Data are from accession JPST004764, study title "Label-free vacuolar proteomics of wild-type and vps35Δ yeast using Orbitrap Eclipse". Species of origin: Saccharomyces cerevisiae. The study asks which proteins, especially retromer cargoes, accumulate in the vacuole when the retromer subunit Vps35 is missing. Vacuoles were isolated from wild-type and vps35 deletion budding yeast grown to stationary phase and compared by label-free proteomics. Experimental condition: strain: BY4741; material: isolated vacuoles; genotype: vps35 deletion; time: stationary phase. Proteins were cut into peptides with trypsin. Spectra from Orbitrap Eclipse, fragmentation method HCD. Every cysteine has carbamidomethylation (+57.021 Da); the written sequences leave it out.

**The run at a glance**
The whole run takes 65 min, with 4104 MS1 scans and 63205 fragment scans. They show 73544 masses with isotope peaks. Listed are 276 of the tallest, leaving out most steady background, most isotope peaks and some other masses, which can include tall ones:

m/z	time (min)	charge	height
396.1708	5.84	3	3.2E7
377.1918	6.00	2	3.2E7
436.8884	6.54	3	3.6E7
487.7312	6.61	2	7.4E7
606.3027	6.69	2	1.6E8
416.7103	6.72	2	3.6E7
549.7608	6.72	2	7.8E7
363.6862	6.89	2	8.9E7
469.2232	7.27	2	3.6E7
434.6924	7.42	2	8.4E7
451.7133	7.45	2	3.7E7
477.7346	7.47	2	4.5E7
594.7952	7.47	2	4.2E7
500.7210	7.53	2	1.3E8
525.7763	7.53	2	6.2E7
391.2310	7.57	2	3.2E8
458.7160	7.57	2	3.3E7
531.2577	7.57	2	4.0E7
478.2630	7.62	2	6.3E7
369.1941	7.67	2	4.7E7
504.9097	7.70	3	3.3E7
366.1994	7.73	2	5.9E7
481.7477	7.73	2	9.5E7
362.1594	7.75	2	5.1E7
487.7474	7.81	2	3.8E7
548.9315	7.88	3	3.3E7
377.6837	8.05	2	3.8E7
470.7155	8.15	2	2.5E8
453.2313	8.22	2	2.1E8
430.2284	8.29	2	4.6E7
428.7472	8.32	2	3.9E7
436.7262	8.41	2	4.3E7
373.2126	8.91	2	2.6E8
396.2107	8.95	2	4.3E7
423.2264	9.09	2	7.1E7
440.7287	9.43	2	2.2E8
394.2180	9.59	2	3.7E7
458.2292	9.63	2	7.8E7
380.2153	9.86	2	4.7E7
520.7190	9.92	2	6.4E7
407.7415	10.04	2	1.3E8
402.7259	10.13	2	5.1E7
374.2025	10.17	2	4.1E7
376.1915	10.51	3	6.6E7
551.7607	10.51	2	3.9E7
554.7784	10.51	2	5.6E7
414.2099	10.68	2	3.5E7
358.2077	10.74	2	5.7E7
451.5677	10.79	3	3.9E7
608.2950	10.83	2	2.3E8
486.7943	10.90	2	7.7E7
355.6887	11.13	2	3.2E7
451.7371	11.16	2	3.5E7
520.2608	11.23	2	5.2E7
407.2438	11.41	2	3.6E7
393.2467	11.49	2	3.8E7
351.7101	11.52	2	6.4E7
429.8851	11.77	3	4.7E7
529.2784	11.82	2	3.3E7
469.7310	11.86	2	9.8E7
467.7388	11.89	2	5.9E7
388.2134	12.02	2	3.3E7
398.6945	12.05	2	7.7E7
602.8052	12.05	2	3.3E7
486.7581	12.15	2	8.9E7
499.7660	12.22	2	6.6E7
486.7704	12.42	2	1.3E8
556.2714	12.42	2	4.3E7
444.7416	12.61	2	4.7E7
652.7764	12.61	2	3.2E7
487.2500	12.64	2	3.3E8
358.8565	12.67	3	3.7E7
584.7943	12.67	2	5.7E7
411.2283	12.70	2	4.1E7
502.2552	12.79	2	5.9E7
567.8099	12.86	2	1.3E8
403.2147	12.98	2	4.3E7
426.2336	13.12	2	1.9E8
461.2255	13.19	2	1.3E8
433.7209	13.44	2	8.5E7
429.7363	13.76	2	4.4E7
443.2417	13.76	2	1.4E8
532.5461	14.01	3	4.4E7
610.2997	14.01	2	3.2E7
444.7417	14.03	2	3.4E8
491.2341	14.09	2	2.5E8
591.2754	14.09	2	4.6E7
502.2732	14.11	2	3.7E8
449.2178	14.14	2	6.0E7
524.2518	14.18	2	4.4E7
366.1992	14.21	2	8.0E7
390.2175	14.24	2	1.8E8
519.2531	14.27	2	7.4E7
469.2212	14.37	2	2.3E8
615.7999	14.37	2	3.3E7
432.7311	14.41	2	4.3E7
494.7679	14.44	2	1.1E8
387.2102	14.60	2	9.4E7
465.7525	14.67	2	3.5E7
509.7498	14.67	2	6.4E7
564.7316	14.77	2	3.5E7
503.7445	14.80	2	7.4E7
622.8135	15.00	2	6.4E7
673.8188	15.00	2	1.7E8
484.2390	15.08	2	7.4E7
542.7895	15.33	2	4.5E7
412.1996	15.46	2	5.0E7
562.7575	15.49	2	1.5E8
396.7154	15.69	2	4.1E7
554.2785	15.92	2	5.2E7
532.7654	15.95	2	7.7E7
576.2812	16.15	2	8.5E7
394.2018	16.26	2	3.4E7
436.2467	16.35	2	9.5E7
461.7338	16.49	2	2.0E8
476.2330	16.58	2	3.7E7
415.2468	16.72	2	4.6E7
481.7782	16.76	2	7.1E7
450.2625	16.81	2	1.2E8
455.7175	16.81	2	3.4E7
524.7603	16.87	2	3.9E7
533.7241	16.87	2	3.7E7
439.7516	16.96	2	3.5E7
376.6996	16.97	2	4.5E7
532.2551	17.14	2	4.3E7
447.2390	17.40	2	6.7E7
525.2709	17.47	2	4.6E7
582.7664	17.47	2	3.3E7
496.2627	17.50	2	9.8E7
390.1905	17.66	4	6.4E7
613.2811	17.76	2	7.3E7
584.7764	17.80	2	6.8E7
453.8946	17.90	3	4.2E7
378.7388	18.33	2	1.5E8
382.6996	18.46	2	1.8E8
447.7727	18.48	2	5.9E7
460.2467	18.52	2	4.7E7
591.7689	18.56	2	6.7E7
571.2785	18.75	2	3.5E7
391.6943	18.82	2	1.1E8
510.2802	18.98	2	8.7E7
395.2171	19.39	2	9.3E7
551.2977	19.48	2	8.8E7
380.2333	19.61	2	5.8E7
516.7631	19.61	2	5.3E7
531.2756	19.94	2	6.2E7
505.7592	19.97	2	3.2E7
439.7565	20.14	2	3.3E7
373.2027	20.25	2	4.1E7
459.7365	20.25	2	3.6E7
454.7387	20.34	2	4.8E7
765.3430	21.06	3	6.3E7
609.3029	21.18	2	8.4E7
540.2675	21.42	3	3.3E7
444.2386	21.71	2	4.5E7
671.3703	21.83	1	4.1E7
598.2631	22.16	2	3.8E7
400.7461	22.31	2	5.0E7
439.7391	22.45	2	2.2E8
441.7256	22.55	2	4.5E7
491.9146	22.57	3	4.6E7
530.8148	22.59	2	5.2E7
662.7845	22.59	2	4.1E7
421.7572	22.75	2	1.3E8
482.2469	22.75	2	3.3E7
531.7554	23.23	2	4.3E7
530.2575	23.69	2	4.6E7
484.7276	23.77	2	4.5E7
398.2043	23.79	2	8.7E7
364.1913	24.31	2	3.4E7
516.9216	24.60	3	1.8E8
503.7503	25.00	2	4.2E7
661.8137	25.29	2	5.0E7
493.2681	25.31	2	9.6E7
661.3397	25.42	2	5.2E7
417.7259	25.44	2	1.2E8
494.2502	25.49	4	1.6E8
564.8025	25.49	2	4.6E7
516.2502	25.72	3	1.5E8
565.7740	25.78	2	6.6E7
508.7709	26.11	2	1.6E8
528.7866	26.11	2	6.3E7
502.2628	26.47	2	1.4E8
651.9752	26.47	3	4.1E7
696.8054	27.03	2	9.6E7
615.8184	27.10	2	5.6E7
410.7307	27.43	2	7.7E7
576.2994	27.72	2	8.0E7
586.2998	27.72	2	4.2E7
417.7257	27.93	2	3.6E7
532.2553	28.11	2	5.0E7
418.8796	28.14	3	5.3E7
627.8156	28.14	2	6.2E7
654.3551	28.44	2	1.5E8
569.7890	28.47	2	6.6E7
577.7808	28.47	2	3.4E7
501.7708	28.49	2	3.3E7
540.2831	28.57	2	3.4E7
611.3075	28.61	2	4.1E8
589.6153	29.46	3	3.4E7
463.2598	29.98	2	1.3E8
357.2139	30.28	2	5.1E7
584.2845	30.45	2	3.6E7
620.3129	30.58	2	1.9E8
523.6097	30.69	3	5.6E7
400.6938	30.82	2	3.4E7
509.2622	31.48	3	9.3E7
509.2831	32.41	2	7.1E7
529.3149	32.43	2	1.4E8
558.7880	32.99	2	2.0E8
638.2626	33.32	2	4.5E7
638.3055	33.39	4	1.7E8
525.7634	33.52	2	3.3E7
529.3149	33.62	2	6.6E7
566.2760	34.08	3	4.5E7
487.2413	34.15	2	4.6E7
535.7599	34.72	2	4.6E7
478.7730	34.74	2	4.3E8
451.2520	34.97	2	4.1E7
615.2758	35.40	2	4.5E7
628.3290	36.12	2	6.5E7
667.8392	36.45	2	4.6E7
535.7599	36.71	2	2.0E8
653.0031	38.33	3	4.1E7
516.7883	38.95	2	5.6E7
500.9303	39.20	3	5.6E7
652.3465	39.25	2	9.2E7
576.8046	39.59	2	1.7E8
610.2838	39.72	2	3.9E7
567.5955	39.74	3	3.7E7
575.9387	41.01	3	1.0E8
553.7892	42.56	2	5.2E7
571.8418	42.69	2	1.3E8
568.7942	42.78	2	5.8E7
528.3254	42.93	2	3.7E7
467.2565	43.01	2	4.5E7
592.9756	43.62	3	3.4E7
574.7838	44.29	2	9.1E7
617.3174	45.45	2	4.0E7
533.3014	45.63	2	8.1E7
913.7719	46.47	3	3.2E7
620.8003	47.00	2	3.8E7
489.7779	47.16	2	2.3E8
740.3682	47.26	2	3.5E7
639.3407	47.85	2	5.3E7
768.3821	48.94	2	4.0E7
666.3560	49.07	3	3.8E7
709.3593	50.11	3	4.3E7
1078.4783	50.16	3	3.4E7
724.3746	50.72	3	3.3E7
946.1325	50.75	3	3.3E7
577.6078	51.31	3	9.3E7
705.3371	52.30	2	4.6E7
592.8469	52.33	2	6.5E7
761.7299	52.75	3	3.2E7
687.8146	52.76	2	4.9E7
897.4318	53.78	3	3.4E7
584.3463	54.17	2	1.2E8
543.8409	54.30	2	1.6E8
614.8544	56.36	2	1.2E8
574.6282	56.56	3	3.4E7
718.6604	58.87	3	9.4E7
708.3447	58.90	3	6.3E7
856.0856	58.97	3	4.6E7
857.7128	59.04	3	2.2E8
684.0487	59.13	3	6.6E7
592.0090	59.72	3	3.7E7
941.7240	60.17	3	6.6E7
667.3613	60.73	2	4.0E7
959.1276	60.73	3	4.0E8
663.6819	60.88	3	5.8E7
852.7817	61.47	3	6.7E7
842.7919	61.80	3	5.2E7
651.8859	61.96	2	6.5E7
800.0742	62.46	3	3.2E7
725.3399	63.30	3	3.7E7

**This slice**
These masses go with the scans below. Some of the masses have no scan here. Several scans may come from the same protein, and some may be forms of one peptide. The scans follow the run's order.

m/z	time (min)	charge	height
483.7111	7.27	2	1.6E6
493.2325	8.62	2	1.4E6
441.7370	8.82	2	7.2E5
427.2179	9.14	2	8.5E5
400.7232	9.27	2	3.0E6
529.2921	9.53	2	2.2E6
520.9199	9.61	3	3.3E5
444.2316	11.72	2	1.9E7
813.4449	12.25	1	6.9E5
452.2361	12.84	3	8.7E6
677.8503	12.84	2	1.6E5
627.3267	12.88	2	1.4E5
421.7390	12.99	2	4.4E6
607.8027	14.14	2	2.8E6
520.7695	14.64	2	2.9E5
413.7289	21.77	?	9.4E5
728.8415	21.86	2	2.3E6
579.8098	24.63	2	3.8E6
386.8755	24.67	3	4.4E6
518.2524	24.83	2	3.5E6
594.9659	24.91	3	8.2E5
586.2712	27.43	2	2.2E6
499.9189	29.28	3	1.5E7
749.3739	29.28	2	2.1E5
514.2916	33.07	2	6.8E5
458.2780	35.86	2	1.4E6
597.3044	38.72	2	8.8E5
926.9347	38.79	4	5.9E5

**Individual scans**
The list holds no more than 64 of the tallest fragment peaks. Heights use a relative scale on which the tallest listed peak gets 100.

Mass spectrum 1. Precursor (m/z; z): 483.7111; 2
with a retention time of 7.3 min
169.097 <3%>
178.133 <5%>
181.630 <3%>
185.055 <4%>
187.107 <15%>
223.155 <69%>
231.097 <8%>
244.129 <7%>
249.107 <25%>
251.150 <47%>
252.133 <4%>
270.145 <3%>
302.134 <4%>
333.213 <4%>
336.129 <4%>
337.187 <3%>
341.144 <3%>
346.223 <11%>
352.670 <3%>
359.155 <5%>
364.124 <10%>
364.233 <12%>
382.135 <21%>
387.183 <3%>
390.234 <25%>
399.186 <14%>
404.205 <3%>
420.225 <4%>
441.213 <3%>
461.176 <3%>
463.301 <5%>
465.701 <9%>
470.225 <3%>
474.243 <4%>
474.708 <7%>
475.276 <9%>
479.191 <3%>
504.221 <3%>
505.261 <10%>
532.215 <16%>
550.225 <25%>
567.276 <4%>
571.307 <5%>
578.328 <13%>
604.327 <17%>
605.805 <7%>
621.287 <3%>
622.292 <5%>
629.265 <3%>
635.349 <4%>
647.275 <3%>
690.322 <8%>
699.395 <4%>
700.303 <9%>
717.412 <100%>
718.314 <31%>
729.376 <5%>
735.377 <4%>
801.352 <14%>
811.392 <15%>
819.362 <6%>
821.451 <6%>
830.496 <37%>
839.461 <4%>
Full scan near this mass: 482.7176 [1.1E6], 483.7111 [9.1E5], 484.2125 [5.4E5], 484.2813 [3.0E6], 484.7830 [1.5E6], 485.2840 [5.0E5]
Proposed sequence: EDHPAPATE - 99%
Labelled peaks: 231.097 (y2-H2O), 249.107 (y2), 252.133 (internal PAT-H2O), 270.145 (internal PAT), 302.134 (y3-H2O), 337.187 (internal PAPA), 352.670 (y7-H2O 2+), 364.124 (b3-H2O), 382.135 (b3), 399.186 (y4-H2O), 461.176 (b4-H2O), 470.225 (y5-H2O), 474.708 (precursor-H2O 2+), 479.191 (b4), 532.215 (b5-H2O), 550.225 (b5), 567.276 (y6-H2O), 629.265 (b6-H2O), 647.275 (b6), 690.322 (a7), 700.303 (b7-H2O), 718.314 (b7), 801.352 (b8-H2O), 819.362 (b8)

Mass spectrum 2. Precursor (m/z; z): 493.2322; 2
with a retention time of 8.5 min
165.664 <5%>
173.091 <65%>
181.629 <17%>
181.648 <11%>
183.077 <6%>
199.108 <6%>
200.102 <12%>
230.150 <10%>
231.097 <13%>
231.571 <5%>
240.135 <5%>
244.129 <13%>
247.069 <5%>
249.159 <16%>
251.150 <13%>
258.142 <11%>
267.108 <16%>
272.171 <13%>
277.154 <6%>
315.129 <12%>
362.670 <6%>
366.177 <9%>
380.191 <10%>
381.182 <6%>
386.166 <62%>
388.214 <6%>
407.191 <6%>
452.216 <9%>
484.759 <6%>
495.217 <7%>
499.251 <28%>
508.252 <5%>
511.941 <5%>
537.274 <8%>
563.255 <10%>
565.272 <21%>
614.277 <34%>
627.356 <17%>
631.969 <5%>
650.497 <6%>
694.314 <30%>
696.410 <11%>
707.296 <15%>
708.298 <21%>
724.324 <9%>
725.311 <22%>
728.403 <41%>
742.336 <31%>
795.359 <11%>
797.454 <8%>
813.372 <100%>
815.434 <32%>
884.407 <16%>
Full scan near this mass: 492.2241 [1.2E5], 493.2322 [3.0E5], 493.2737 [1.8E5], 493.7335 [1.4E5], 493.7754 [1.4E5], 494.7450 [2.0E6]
Proposed sequence: TAAQDIHET - 99%
Labelled peaks: 173.091 (b2), 200.102 (internal AQ), 231.097 (y2-H2O), 244.129 (b3), 251.150 (internal IH), 267.108 (internal HE), 315.129 (internal AQD), 362.670 (y6-H2O 2+), 366.177 (internal DIH), 380.191 (internal IHE), 386.166 (y3), 407.191 (y7 2+), 495.217 (internal DIHE), 499.251 (y4), 614.277 (y5), 724.324 (y6-H2O), 725.311 (y6-NH3), 742.336 (y6), 795.359 (y7-H2O), 813.372 (y7), 884.407 (y8)

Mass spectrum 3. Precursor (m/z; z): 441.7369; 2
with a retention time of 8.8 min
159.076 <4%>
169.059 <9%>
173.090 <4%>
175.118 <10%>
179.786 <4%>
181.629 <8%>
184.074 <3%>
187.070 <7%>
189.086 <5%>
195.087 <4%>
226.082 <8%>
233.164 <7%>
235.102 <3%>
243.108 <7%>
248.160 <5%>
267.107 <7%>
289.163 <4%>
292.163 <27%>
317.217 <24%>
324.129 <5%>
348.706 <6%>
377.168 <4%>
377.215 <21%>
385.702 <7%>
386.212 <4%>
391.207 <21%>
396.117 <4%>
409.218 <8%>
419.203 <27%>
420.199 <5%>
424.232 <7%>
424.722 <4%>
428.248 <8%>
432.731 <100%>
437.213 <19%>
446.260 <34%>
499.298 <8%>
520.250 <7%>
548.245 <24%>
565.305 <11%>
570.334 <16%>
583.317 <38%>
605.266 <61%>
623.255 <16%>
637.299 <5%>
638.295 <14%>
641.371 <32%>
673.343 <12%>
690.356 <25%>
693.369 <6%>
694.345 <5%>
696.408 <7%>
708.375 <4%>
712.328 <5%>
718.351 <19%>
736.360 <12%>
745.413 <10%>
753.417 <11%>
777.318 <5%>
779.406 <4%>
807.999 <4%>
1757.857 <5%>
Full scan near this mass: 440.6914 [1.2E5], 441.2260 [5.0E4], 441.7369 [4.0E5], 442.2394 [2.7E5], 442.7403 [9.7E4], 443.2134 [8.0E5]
Proposed sequence: EGLHEGLK - 99%
Labelled peaks: 159.076 (a2), 169.059 (b2-H2O), 187.070 (b2), 267.107 (internal HE), 292.163 (y5 2+), 317.217 (y3), 324.129 (internal HEG), 348.706 (y6 2+), 377.215 (y7 2+), 409.218 (a4), 419.203 (b4-H2O), 428.248 (y4-H2O), 432.731 (precursor-H2O 2+), 437.213 (b4), 446.260 (y4), 548.245 (b5-H2O), 565.305 (y5-H2O), 583.317 (y5), 605.266 (b6-H2O), 696.408 (y6), 718.351 (b7-H2O), 736.360 (b7), 753.417 (y7)

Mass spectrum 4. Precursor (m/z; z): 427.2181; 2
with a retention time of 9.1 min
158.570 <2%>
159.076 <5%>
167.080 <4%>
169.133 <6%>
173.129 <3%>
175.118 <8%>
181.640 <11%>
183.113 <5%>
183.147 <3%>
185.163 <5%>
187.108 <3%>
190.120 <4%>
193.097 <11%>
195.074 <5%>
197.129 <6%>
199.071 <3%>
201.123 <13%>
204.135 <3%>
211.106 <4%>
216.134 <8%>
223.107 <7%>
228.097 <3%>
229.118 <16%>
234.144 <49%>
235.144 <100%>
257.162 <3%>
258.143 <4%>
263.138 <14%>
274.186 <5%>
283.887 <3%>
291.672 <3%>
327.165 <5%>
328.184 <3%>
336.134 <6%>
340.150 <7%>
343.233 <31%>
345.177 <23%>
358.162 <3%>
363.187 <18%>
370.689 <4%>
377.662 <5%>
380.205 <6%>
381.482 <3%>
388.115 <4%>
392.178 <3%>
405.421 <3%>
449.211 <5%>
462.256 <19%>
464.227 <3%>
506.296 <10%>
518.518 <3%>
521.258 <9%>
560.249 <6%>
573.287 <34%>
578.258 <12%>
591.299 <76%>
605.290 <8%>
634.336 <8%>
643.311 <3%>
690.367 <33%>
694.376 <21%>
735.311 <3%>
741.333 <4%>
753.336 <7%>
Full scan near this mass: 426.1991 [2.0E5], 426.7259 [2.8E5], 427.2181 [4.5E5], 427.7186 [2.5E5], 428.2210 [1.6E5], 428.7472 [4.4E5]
Proposed sequence: YVEVESK - 99%
Labelled peaks: 201.123 (internal VE-CO), 211.106 (internal VE-H2O), 216.134 (y2-H2O), 229.118 (internal VE), 234.144 (y2), 235.144 (a2), 263.138 (b2), 328.184 (internal VEV), 340.150 (internal EVE-H2O), 345.177 (y3-H2O), 358.162 (internal EVE), 363.187 (y3), 392.178 (b3), 462.256 (y4), 573.287 (y5-H2O), 591.299 (y5), 690.367 (y6)

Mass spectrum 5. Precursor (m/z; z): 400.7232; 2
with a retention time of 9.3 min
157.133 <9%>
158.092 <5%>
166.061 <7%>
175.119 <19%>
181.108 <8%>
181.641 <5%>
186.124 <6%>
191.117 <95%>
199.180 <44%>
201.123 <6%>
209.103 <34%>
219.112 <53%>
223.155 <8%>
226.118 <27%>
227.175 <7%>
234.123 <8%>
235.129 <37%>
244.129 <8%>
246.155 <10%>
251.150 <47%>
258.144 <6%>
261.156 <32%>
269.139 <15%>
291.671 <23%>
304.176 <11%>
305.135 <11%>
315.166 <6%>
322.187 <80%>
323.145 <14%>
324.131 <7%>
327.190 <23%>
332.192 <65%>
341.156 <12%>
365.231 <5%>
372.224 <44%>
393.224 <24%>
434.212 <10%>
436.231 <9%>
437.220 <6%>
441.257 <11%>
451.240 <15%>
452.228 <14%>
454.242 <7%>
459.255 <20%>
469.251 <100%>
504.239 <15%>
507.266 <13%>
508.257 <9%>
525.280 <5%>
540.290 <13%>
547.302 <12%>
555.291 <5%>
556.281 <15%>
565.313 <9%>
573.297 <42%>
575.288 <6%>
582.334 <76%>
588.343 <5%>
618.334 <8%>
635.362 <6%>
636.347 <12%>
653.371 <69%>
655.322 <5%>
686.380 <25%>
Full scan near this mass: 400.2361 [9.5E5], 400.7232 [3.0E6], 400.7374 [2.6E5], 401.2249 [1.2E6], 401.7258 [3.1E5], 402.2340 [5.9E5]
Proposed sequence: FALHANK - 99%
Labelled peaks: 181.108 (internal HA-CO), 191.117 (a2), 209.103 (internal HA), 219.112 (b2), 223.155 (internal LH-CO), 235.129 (b4 2+), 244.129 (y2-NH3), 251.150 (internal LH), 261.156 (y2), 291.671 (y5 2+), 315.166 (y3-NH3), 322.187 (internal ALH), 323.145 (internal HAN), 327.190 (y6 2+), 332.192 (b3), 393.224 (internal ALHA), 436.231 (internal LHAN), 441.257 (a4), 451.240 (b4-H2O), 452.228 (y4-NH3), 469.251 (b4), 540.290 (b5), 565.313 (y5-NH3), 582.334 (y5), 636.347 (y6-NH3), 653.371 (y6)

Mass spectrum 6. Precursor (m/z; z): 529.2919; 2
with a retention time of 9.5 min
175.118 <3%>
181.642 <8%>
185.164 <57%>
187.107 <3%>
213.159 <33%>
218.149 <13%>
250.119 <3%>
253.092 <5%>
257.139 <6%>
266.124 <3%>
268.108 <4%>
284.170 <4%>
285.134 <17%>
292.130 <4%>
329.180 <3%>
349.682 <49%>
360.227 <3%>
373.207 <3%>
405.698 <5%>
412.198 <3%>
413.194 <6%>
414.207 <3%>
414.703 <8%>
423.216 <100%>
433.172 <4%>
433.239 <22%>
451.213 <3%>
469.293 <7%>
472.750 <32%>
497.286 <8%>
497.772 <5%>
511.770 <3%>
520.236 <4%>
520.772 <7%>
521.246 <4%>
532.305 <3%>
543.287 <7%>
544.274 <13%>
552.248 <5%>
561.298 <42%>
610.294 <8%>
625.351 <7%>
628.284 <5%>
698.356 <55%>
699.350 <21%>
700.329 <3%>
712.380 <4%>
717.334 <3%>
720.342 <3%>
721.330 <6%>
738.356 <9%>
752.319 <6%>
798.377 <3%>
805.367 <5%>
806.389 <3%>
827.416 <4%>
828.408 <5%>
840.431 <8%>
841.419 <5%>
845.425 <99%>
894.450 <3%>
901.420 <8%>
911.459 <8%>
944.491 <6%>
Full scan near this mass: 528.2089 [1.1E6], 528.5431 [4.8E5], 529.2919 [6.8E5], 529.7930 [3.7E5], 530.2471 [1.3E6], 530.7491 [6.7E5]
Proposed sequence: LVFHQSQAK - 99%
Labelled peaks: 185.164 (a2), 213.159 (b2), 218.149 (y2), 257.139 (internal FH-CO), 266.124 (internal HQ), 285.134 (internal FH), 329.180 (y3-NH3), 349.682 (y6 2+), 360.227 (b3), 413.194 (internal FHQ), 414.207 (y7-H2O 2+), 414.703 (y7-NH3 2+), 423.216 (y7 2+), 433.239 (y4), 469.293 (a4), 472.750 (y8 2+), 497.286 (b4), 543.287 (y5-H2O), 544.274 (y5-NH3), 561.298 (y5), 625.351 (b5), 698.356 (y6), 712.380 (b6), 827.416 (y7-H2O), 840.431 (b7), 845.425 (y7), 894.450 (b8-NH3), 944.491 (y8)

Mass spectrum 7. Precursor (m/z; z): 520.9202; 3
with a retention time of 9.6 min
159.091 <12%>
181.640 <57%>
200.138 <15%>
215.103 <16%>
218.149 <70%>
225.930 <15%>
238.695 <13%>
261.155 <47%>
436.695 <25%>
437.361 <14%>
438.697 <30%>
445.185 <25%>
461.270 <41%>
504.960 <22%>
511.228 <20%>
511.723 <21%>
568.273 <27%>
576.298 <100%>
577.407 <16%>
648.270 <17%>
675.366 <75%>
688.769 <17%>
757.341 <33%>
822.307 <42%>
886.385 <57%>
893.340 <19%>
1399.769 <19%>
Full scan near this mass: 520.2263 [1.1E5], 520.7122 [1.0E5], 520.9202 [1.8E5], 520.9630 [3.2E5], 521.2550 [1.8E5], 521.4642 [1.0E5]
Proposed sequence: KVDQNDGEVDTVNK - 90%
Labelled peaks: 215.103 (internal VD), 261.155 (y2), 461.270 (y4), 568.273 (b5-NH3), 576.298 (y5), 675.366 (y6), 757.341 (b7), 886.385 (b8)

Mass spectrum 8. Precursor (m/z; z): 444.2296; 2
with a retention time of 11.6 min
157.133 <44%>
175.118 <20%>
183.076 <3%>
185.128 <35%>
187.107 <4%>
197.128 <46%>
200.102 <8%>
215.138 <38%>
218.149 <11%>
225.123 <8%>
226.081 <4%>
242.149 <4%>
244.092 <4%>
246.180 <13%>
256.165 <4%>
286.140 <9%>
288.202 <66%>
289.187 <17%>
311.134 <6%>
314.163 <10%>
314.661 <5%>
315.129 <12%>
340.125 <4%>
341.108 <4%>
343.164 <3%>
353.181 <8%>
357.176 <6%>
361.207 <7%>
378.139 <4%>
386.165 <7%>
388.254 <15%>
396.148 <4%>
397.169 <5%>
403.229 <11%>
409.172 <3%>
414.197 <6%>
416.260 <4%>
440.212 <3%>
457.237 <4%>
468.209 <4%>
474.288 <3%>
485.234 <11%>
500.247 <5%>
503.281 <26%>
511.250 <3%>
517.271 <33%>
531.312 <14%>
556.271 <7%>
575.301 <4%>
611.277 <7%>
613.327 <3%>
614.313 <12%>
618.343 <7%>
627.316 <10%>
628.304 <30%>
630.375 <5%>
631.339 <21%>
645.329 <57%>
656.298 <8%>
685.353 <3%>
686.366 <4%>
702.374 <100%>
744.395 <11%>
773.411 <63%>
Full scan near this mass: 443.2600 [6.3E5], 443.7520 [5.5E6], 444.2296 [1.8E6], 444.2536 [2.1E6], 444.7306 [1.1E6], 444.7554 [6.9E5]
Proposed sequence: EIQNDIR - 90%
Labelled peaks: 175.118 (y1), 215.138 (a2), 225.123 (b2-H2O), 288.202 (y2), 314.163 (y5-H2O 2+), 353.181 (b3-H2O), 403.229 (y3), 457.237 (a4), 468.209 (b4-NH3), 485.234 (b4), 500.247 (y4-NH3), 517.271 (y4), 627.316 (y5-H2O), 628.304 (y5-NH3), 645.329 (y5)

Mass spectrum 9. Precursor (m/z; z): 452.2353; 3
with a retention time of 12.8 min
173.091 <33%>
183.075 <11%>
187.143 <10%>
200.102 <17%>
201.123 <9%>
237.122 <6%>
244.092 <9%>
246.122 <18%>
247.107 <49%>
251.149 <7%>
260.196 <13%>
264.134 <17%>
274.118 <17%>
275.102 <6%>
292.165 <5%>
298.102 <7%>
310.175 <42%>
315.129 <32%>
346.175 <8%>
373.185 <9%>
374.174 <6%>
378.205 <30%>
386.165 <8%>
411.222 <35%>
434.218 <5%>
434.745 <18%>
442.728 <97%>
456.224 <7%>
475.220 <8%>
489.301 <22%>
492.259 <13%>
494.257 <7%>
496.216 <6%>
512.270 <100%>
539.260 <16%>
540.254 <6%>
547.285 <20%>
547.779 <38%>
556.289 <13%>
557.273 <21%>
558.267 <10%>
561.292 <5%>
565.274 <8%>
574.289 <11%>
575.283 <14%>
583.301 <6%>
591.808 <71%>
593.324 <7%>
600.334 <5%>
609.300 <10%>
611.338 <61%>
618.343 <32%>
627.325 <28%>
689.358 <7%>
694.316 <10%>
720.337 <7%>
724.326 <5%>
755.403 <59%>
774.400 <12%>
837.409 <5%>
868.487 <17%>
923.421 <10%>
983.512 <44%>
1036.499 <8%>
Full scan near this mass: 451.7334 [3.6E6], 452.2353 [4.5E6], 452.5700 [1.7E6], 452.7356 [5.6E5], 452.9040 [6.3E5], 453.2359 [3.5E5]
Relative to scan 2, the neutral mass is about 369.23 Da heavier. Shared peaks include that scan's b2. Shifted by that mass, divided by the ion's charge: scan 2's y3 to 755.403 (y6 here), y4 to 868.487 (y7 here), y5 to 983.512 (y8 here), y7 2+ to 591.808 (y10 2+ here).
Proposed sequence: TAAQDIHETQLK - 99%
Labelled peaks: 173.091 (b2), 260.196 (y2), 315.129 (internal AQD), 378.205 (y6 2+), 386.165 (internal AAQD), 434.745 (y7 2+), 475.220 (b9-H2O 2+), 489.301 (y4), 492.259 (y8 2+), 496.216 (internal HETQ), 547.285 (y9-H2O 2+), 547.779 (y9-NH3 2+), 556.289 (y9 2+), 591.808 (y10 2+), 600.334 (y5-H2O), 618.343 (y5), 627.325 (y11 2+), 755.403 (y6), 868.487 (y7), 983.512 (y8)
Probable co-eluting peptide: QYVTTYK [z=2] - 310.175 (y2), 411.222 (y3), 512.270 (y4), 611.338 (y5), 774.400 (y6)

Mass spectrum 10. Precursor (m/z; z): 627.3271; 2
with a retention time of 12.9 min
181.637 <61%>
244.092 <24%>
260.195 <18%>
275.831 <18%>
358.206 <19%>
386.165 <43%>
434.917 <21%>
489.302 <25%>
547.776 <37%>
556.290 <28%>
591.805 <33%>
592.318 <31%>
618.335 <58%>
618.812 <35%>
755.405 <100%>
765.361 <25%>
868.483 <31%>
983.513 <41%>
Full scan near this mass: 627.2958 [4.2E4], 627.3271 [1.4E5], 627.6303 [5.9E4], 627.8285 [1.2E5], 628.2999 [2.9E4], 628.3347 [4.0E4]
Compared with scan 9, this peptide measures about 101.04 Da lighter. The two peak together, so the shorter may have broken off the longer in the ion source. The peaks in common include scan 9's y2, y4, y5, y6, y7, y8, y9 2+ and y10 2+.
Proposed sequence: AAQDIHETQLK - 99%
Labelled peaks: 244.092 (internal QD), 260.195 (y2), 386.165 (b4), 489.302 (y4), 547.776 (y9-NH3 2+), 556.290 (y9 2+), 591.805 (y10 2+), 618.335 (y5), 618.812 (precursor-NH3 2+), 755.405 (y6), 765.361 (b7), 868.483 (y7), 983.513 (y8)

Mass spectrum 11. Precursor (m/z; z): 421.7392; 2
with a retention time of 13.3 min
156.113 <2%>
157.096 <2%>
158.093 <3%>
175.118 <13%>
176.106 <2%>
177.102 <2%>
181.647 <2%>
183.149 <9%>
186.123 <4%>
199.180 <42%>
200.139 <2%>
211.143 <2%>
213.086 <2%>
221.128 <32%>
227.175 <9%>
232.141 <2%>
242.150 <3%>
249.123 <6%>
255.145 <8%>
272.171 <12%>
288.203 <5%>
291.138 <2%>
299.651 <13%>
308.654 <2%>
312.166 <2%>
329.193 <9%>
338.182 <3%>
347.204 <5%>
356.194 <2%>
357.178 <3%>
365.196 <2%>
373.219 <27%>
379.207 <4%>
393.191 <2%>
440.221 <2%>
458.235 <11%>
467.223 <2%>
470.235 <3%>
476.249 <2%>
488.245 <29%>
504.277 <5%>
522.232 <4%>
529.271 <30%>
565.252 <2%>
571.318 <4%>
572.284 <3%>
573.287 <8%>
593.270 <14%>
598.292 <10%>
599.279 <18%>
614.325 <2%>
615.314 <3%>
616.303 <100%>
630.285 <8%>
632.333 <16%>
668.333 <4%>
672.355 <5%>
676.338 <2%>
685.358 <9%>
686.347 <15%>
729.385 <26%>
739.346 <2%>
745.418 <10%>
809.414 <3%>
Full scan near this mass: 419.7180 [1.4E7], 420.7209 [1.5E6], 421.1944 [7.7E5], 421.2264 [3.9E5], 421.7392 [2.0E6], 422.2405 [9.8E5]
Proposed sequence: LLQDTPR - 99%
Labelled peaks: 158.093 (y1-NH3), 175.118 (y1), 199.180 (a2), 227.175 (b2), 242.150 (internal LQ), 255.145 (y2-NH3), 272.171 (y2), 299.651 (y5-H2O 2+), 308.654 (y5 2+), 356.194 (y3-NH3), 357.178 (internal LQD), 365.196 (y6 2+), 373.219 (y3), 470.235 (y4-H2O), 488.245 (y4), 598.292 (y5-H2O), 599.279 (y5-NH3), 616.303 (y5), 729.385 (y6)

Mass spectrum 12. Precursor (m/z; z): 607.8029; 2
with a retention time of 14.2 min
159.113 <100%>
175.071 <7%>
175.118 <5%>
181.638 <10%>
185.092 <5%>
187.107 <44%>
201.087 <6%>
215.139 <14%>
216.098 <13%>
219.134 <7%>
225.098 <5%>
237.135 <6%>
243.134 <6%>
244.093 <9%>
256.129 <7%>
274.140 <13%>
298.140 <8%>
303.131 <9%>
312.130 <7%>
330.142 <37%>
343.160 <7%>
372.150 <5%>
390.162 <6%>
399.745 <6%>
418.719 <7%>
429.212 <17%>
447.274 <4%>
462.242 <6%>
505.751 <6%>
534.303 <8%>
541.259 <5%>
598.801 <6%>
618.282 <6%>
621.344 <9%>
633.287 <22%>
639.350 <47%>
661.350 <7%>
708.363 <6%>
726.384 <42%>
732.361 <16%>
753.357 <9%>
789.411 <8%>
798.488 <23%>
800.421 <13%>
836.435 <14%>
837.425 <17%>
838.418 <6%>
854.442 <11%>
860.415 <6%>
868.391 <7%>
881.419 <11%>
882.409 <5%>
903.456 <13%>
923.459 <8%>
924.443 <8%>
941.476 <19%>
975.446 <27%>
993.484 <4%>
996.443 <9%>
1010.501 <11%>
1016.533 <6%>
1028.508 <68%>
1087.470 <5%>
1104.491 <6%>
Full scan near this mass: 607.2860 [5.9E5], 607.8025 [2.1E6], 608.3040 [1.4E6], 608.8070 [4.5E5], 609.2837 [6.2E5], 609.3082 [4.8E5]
Proposed sequence: SVSSQSPIVHSS - 99%
Labelled peaks: 159.113 (a2), 175.071 (y2-H2O), 185.092 (internal SP), 187.107 (b2), 216.098 (internal SQ), 225.098 (internal HS), 237.135 (internal VH), 256.129 (b3-H2O), 274.140 (b3), 303.131 (internal SSQ), 312.130 (y3-H2O), 330.142 (y3), 343.160 (b4-H2O), 390.162 (internal SSQS), 418.719 (y8-H2O 2+), 429.212 (y4), 447.274 (internal PIVH), 505.751 (y10-H2O 2+), 534.303 (internal PIVHS), 598.801 (precursor-H2O 2+), 621.344 (y6-H2O), 639.350 (y6), 726.384 (y7), 836.435 (y8-H2O), 854.442 (y8), 923.459 (y9-H2O), 924.443 (y9-NH3), 941.476 (y9), 1010.501 (y10-H2O), 1028.508 (y10)

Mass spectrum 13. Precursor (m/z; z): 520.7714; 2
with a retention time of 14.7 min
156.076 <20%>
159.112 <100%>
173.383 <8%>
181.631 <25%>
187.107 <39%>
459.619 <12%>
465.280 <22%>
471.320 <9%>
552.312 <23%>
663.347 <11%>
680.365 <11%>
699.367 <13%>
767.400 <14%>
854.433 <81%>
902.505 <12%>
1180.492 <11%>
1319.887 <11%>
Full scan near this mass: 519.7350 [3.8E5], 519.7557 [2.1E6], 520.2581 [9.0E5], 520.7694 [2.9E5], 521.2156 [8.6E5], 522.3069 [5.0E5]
Relative to scan 12, this peptide measures about 174.06 Da lighter. Shared peaks include scan 12's b2. Shifted by that mass: that scan's y3 to 156.076 (y1 here), y6 to 465.280 (y4 here), y7 to 552.312 (y5 here), y8 to 680.365 (y6 here), y9 to 767.400 (y7 here).
Proposed sequence: SVSSQSPIVH - 99%
Labelled peaks: 156.076 (y1), 159.112 (a2), 187.107 (b2), 465.280 (y4), 552.312 (y5), 663.347 (y6-NH3), 680.365 (y6), 767.400 (y7), 854.433 (y8)

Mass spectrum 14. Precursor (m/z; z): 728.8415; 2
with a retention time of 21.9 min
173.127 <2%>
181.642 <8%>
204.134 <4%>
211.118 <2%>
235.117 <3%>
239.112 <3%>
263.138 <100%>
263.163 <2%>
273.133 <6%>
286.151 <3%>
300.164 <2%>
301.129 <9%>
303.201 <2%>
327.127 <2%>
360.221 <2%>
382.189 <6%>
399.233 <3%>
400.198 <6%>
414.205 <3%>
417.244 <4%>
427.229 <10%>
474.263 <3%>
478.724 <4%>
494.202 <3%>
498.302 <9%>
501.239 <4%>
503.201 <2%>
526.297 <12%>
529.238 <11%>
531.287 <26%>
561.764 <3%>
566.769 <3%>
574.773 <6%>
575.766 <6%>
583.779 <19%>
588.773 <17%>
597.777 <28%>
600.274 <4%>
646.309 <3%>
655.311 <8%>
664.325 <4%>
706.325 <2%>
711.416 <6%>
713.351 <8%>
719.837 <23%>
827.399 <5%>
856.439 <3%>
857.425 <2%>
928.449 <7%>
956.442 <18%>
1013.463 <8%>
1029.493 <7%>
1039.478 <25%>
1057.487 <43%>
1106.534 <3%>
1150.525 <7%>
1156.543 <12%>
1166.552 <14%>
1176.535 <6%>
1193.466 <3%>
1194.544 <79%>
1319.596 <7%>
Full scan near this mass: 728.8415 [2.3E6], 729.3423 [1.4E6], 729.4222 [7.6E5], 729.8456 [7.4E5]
Proposed sequence: ERQDAINETHPF - 99%
Labelled peaks: 211.118 (internal TH-CO), 235.117 (internal HP), 239.112 (internal TH), 263.138 (y2), 286.151 (b2), 382.189 (y3-H2O), 400.198 (y3), 414.205 (b3), 478.724 (b8 2+), 501.239 (y4), 529.238 (b4), 588.773 (b10-H2O 2+), 597.777 (b10 2+), 600.274 (b5), 646.309 (b11 2+), 655.311 (y11-H2O 2+), 664.325 (y11 2+), 713.351 (b6), 719.837 (precursor-H2O 2+), 827.399 (b7), 857.425 (y7), 928.449 (y8), 956.442 (b8), 1029.493 (a9), 1039.478 (b9-H2O), 1057.487 (b9), 1166.552 (a10), 1176.535 (b10-H2O), 1194.544 (b10)

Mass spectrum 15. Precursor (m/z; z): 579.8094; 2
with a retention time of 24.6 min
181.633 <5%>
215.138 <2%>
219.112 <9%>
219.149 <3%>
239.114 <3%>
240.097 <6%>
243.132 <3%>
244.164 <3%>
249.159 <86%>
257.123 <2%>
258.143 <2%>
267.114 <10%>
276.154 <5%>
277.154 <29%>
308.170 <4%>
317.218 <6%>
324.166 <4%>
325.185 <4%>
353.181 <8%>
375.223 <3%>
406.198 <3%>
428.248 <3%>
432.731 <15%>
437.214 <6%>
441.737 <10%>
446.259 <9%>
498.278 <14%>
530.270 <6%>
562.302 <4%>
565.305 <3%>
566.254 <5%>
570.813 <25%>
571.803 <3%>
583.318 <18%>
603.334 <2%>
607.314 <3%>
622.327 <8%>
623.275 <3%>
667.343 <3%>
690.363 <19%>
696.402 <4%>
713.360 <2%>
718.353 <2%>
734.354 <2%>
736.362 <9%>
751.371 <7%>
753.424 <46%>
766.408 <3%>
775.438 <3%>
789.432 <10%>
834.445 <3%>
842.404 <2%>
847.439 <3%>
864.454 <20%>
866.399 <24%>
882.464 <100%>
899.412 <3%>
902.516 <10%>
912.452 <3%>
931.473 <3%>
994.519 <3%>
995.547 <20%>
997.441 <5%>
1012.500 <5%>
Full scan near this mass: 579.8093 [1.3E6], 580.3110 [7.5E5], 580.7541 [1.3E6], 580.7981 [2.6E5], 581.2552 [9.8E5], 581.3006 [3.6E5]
Relative to scan 3, this peptide measures about 276.14 Da heavier. Shared peaks include scan 3's y3, y4, y5, y6 and y7. Shifted by that mass: scan 3's b4 to 713.360 (b6 here), b7 to 1012.500 (b9 here).
Proposed sequence: YLEGLHEGLK - 99%
Labelled peaks: 215.138 (internal LE-CO), 243.132 (internal LE), 249.159 (a2), 277.154 (b2), 308.170 (internal GLH), 317.218 (y3), 406.198 (b3), 428.248 (y4-H2O), 432.731 (y8-H2O 2+), 437.214 (internal EGLH), 441.737 (y8 2+), 446.259 (y4), 498.278 (y9 2+), 565.305 (y5-H2O), 583.318 (y5), 696.402 (y6), 713.360 (b6), 753.424 (y7), 842.404 (b7), 864.454 (y8-H2O), 882.464 (y8), 995.547 (y9), 1012.500 (b9)
Probable co-eluting peptide: QQLVSEVVEK [z=2] - 257.123 (b2), 276.154 (y2), 375.223 (y3), 603.334 (y5), 690.363 (y6), 789.432 (y7), 902.516 (y8)

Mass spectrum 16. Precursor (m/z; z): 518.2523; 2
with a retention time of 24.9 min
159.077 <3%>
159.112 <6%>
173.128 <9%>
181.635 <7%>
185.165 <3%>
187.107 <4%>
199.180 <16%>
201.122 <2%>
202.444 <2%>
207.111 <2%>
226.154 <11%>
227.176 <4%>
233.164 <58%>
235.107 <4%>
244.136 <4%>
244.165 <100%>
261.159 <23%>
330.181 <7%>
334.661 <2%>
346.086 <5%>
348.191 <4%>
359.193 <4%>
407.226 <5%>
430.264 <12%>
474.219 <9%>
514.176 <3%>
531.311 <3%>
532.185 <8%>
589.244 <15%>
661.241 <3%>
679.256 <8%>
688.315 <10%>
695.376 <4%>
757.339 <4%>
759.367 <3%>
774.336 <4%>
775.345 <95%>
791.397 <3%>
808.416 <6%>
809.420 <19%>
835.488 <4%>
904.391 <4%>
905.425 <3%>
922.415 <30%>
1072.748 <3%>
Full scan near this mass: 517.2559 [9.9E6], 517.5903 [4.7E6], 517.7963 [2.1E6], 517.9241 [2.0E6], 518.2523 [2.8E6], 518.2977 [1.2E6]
Proposed sequence: IFSVDDDPK - 99%
Labelled peaks: 159.112 (internal SV-CO), 187.107 (internal SV), 207.111 (internal FS-CO), 226.154 (y2-H2O), 233.164 (a2), 235.107 (internal FS), 244.165 (y2), 261.159 (b2), 330.181 (b3-H2O), 346.086 (internal DDD), 348.191 (b3), 359.193 (y3), 474.219 (y4), 589.244 (y5), 688.315 (y6), 757.339 (y7-H2O), 775.345 (y7), 922.415 (y8)

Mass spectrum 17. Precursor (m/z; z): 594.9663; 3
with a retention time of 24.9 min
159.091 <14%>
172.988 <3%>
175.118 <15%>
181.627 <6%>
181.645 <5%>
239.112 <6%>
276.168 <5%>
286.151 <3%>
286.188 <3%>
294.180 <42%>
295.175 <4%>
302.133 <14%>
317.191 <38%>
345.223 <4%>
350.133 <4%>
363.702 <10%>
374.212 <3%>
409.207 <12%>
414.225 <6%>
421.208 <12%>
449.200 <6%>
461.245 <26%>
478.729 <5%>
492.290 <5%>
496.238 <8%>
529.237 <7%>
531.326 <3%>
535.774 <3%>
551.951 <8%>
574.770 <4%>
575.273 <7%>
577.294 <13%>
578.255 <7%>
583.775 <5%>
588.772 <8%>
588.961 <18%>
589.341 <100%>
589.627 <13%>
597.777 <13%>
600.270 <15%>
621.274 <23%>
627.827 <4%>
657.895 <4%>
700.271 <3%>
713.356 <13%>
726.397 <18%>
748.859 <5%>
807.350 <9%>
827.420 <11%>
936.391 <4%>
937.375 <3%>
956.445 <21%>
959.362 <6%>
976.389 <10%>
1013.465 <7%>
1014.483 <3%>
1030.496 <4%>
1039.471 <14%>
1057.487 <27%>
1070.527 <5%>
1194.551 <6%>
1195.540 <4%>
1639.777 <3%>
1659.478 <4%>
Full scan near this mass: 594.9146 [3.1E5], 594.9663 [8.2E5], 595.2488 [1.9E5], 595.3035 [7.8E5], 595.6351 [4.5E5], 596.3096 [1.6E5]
Compared with scan 14, this peptide measures about 326.21 Da heavier. The peaks in common include scan 14's b4, b5, b6, b8, b8 2+, b9, b10 and b10 2+. Moved by the same mass, divided by the ion's charge: that scan's y2 to 589.341 (y5 here), y3 to 726.397 (y6 here), y11 2+ to 827.420 (y14 2+ here).
Proposed sequence: ERQDAINETHPFGIR - 99%
Labelled peaks: 175.118 (y1), 239.112 (internal TH), 286.151 (b2), 295.175 (y5 2+), 345.223 (y3), 363.702 (y6 2+), 414.225 (y7 2+), 478.729 (b8 2+), 492.290 (y4), 529.237 (b4), 535.774 (y9 2+), 551.951 (y14 3+), 588.772 (b10-H2O 2+), 588.961 (precursor-H2O 3+), 589.341 (y5), 597.777 (b10 2+), 600.270 (b5), 627.827 (y11 2+), 713.356 (b6), 726.397 (y6), 827.420 (y14 2+), 956.445 (b8), 1039.471 (b9-H2O), 1057.487 (b9), 1070.527 (y9), 1194.551 (b10)

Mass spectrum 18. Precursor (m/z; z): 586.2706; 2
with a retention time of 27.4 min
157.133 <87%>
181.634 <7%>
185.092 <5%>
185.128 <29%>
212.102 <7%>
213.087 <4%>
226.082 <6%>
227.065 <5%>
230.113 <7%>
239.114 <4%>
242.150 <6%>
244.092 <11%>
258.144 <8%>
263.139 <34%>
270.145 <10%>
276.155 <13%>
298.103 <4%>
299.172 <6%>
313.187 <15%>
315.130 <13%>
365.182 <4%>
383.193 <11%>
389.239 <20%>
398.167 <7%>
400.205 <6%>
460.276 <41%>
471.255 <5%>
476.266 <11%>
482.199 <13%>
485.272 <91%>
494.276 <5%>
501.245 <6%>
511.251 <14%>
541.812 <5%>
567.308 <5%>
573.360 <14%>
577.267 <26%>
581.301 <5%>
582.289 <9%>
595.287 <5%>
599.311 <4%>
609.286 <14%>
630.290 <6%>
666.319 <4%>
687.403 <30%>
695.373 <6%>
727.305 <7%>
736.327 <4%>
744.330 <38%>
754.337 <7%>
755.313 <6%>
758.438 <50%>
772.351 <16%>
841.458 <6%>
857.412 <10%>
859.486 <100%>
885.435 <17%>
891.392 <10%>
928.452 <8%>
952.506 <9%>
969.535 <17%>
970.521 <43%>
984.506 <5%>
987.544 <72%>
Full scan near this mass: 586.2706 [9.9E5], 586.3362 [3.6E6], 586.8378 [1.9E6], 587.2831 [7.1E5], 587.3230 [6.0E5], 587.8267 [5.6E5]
Relative to scan 14, this peptide measures about 285.14 Da lighter. The peaks in common include scan 14's y2, y4, y7 and y8. Shifted by that mass: scan 14's b4 to 244.092 (b2 here), b5 to 315.130 (b3 here), b9 to 772.351 (b7 here).
Proposed sequence: QDAINETHPF - 99%
Labelled peaks: 226.082 (b2-H2O), 227.065 (b2-NH3), 244.092 (b2), 263.139 (y2), 298.103 (b3-NH3), 299.172 (internal AIN), 315.130 (b3), 482.199 (internal NETH), 501.245 (y4), 577.267 (precursor-H2O 2+), 630.290 (y5), 727.305 (y6-NH3), 744.330 (y6), 754.337 (b7-H2O), 755.313 (b7-NH3), 772.351 (b7), 857.412 (y7), 891.392 (b8-H2O), 928.452 (y8)

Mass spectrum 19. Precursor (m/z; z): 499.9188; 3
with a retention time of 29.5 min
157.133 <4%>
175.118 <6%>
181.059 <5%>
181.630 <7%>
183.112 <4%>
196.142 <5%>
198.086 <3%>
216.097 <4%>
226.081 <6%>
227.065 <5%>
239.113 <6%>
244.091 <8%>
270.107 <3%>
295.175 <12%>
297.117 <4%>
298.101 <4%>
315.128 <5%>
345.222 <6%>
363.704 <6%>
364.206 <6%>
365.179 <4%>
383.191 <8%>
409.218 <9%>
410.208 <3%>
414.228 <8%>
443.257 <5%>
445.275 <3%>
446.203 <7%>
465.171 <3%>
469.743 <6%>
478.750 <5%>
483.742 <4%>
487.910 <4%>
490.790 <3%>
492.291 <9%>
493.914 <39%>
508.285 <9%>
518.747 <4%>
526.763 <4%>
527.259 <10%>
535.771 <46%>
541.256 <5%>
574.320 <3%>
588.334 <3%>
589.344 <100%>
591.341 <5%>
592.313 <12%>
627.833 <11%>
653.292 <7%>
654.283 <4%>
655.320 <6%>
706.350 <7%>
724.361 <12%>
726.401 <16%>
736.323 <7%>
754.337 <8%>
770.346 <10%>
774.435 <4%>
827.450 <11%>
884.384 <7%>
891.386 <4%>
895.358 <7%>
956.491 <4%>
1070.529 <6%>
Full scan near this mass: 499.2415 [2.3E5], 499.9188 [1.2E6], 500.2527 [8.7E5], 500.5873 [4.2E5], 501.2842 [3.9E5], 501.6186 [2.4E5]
Against scan 17, the neutral mass is about 285.14 Da lighter. Recurring here: scan 17's y5, y5 2+, y6, y6 2+, y7 2+, y9, y9 2+ and y11 2+. Moved by the same mass: scan 17's b4 to 244.091 (b2 here), b5 to 315.128 (b3 here).
Proposed sequence: QDAINETHPFGIR - 99%
Labelled peaks: 175.118 (y1), 216.097 (a2), 226.081 (b2-H2O), 227.065 (b2-NH3), 239.113 (internal TH), 244.091 (b2), 295.175 (y5 2+), 297.117 (b3-H2O), 298.101 (b3-NH3), 315.128 (b3), 345.222 (y3), 363.704 (y6 2+), 414.228 (y7 2+), 446.203 (b8-H2O 2+), 469.743 (y8-H2O 2+), 478.750 (y8 2+), 492.291 (y4), 493.914 (precursor-H2O 3+), 526.763 (y9-H2O 2+), 527.259 (y9-NH3 2+), 535.771 (y9 2+), 589.344 (y5), 592.313 (y10 2+), 627.833 (y11 2+), 653.292 (b6-H2O), 726.401 (y6), 754.337 (b7-H2O), 827.450 (y7), 891.386 (b8-H2O), 956.491 (y8), 1070.529 (y9)
Probable co-eluting peptide: LNDM[Oxidation]VSFR [z=2] - 409.218 (y3), 508.285 (y4), 655.320 (y5), 770.346 (y6), 884.384 (y7)

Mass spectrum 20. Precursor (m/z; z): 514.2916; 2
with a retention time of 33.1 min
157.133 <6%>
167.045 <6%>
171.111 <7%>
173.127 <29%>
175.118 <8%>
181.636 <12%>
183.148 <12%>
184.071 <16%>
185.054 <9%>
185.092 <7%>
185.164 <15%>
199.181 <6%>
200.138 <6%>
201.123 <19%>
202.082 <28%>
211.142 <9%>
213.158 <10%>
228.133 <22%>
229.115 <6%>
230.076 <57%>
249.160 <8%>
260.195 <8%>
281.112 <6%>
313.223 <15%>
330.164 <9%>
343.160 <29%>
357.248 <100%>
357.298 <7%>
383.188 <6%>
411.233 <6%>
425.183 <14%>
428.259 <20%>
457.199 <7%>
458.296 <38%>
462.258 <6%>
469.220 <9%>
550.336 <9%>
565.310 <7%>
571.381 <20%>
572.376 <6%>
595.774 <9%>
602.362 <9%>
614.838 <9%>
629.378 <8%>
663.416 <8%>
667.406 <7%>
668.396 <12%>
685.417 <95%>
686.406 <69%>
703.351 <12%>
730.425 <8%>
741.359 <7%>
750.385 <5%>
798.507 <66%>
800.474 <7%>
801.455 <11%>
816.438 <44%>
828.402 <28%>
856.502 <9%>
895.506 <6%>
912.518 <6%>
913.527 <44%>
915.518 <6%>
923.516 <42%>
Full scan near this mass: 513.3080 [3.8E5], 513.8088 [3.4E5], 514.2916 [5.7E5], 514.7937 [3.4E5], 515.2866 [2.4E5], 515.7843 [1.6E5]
Proposed sequence: NDLNLTPLK - 99%
Labelled peaks: 183.148 (internal PL-CO), 200.138 (internal LN-CO), 201.123 (internal DL-CO), 202.082 (a2), 211.142 (internal PL), 228.133 (internal LN), 229.115 (internal DL), 230.076 (b2), 260.195 (y2), 343.160 (b3), 357.248 (y3), 457.199 (b4), 458.296 (y4), 571.381 (y5), 667.406 (y6-H2O), 668.396 (y6-NH3), 685.417 (y6), 750.385 (b7-H2O), 798.507 (y7), 913.527 (y8)

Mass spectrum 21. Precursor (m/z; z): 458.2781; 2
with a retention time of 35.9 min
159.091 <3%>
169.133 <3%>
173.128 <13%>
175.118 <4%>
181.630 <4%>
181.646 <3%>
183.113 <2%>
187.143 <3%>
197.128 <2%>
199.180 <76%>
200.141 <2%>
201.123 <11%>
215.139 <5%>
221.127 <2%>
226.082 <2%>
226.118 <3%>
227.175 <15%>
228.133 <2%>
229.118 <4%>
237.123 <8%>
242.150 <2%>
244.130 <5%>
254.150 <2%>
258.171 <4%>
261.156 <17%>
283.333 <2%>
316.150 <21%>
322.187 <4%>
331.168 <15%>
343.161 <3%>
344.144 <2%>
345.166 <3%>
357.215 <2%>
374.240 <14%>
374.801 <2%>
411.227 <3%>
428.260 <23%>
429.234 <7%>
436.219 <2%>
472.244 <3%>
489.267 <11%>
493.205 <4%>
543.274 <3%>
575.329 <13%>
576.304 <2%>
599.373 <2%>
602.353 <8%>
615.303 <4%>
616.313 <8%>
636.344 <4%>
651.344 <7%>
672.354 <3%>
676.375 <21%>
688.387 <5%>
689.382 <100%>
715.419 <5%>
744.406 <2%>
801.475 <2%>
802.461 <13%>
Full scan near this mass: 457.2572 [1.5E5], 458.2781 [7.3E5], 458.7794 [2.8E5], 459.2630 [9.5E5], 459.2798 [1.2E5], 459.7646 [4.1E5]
Proposed sequence: LISLDLNK - 99%
Labelled peaks: 173.128 (internal IS-CO), 183.113 (internal IS-H2O), 199.180 (a2), 200.141 (internal LN-CO), 201.123 (internal IS), 227.175 (b2), 228.133 (internal LN), 229.118 (internal LD), 244.130 (y2-NH3), 261.156 (y2), 316.150 (internal SLD), 343.161 (internal DLN), 357.215 (y3-NH3), 374.240 (y3), 429.234 (internal ISLD), 472.244 (y4-NH3), 489.267 (y4), 602.353 (y5), 672.354 (y6-NH3), 689.382 (y6), 802.461 (y7)

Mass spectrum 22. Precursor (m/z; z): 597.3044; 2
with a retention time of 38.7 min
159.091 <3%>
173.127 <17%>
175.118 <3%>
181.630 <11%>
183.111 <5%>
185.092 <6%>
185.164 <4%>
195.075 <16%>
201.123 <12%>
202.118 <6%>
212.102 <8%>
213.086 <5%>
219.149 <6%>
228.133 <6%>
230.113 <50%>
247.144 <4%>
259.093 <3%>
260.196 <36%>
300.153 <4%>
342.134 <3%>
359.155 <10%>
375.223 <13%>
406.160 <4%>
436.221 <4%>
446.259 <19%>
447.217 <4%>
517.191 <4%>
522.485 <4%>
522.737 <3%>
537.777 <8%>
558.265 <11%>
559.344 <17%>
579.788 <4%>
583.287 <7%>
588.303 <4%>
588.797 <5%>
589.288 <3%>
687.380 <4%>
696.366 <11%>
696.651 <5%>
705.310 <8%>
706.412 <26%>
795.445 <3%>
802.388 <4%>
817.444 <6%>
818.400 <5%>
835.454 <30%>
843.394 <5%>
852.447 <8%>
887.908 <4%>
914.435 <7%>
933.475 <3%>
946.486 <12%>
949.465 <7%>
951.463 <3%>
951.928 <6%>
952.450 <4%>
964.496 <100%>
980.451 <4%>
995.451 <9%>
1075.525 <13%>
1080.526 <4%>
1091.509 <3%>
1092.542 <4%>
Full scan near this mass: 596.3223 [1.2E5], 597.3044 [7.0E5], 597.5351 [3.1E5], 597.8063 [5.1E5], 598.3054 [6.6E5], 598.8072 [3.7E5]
Proposed sequence: TQEEFLADLK - 99%
Labelled peaks: 202.118 (a2), 212.102 (b2-H2O), 213.086 (b2-NH3), 230.113 (b2), 259.093 (internal EE), 260.196 (y2), 300.153 (internal LAD), 359.155 (b3), 375.223 (y3), 406.160 (internal EEF), 446.259 (y4), 537.777 (y9-H2O 2+), 559.344 (y5), 588.303 (precursor-H2O 2+), 588.797 (precursor-NH3 2+), 706.412 (y6), 817.444 (y7-H2O), 835.454 (y7), 946.486 (y8-H2O), 964.496 (y8), 1075.525 (y9-NH3)

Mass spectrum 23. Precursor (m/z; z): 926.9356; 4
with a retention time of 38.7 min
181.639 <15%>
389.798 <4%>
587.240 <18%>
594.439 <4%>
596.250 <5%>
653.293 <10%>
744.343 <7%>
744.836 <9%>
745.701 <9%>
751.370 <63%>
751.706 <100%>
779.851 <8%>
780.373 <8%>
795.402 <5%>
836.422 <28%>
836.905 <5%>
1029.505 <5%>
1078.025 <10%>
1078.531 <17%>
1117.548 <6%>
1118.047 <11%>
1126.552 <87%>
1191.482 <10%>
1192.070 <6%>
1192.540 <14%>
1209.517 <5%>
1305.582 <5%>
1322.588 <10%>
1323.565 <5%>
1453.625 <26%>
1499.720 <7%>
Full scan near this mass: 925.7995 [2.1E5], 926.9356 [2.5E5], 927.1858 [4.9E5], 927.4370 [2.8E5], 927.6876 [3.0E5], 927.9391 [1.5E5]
Proposed sequence: EDHPAPATESSSLMPPANTTATPLNSNHPSYNSIR - 60%
Labelled peaks: 596.250 (b12-H2O 2+), 751.370 (y21 3+), 751.706 (y21 3+ isotope), 836.422 (y7), 1029.505 (y19 2+), 1078.025 (y20 2+), 1078.531 (y20 2+ isotope), 1117.548 (y21-H2O 2+), 1118.047 (y21-NH3 2+), 1126.552 (y21 2+), 1191.482 (b12-H2O), 1192.070 (y22 2+), 1322.588 (b13), 1453.625 (b14)

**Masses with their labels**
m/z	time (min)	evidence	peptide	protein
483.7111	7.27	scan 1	EDHPAPATE	VNX1
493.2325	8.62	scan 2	TAAQDIHET	VNX1
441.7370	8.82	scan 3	EGLHEGLK	VNX1
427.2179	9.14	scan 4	YVEVESK	IES1
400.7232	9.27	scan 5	FALHANK	VNX1
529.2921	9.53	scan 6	LVFHQSQAK	VNX1
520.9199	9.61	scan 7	KVDQNDGEVDTVNK	IES1
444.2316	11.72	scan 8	EIQNDIR	VNX1
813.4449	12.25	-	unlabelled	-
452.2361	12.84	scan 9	TAAQDIHETQLK	VNX1
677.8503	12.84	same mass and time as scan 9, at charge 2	TAAQDIHETQLK	VNX1
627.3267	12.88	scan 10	AAQDIHETQLK	VNX1
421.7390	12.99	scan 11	LLQDTPR	IES1
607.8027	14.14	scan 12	SVSSQSPIVHSS	VNX1
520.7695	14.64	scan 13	SVSSQSPIVH	VNX1
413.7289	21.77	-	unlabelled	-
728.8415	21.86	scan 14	ERQDAINETHPF	VNX1
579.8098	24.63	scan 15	YLEGLHEGLK	VNX1
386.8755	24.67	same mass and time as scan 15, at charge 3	YLEGLHEGLK	VNX1
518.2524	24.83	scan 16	IFSVDDDPK	VNX1
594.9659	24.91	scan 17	ERQDAINETHPFGIR	VNX1
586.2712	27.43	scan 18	QDAINETHPF	VNX1
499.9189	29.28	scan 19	QDAINETHPFGIR	VNX1
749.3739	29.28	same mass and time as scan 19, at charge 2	QDAINETHPFGIR	VNX1
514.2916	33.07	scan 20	NDLNLTPLK	IES1
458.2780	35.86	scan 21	LISLDLNK	IES1
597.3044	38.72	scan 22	TQEEFLADLK	IES1
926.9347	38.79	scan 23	EDHPAPATESSSLMPPANTTATPLNSNHPSYNSIR (uncertain)	VNX1, if the peptide is right

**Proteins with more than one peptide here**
- Scans 1, 2, 3, 5, 6, 8, 9, 10, 12, 13, 14, 15, 16, 17, 18 and 19: 16 peptides of Low affinity vacuolar monovalent cation/H(+) antiporter (VNX1, P42839). These scans cover residues 37-69, 73-84, 190-204, 220-231, 331-339 and 344-352 of its 908 residues. Scan 23 may belong here too.
- Scans 4, 7, 11, 20, 21 and 22: 6 peptides of Ino eighty subunit 1 (IES1, P43579). These scans cover residues 275-281, 304-317, 342-348, 562-570, 584-591 and 599-608 of its 692 residues.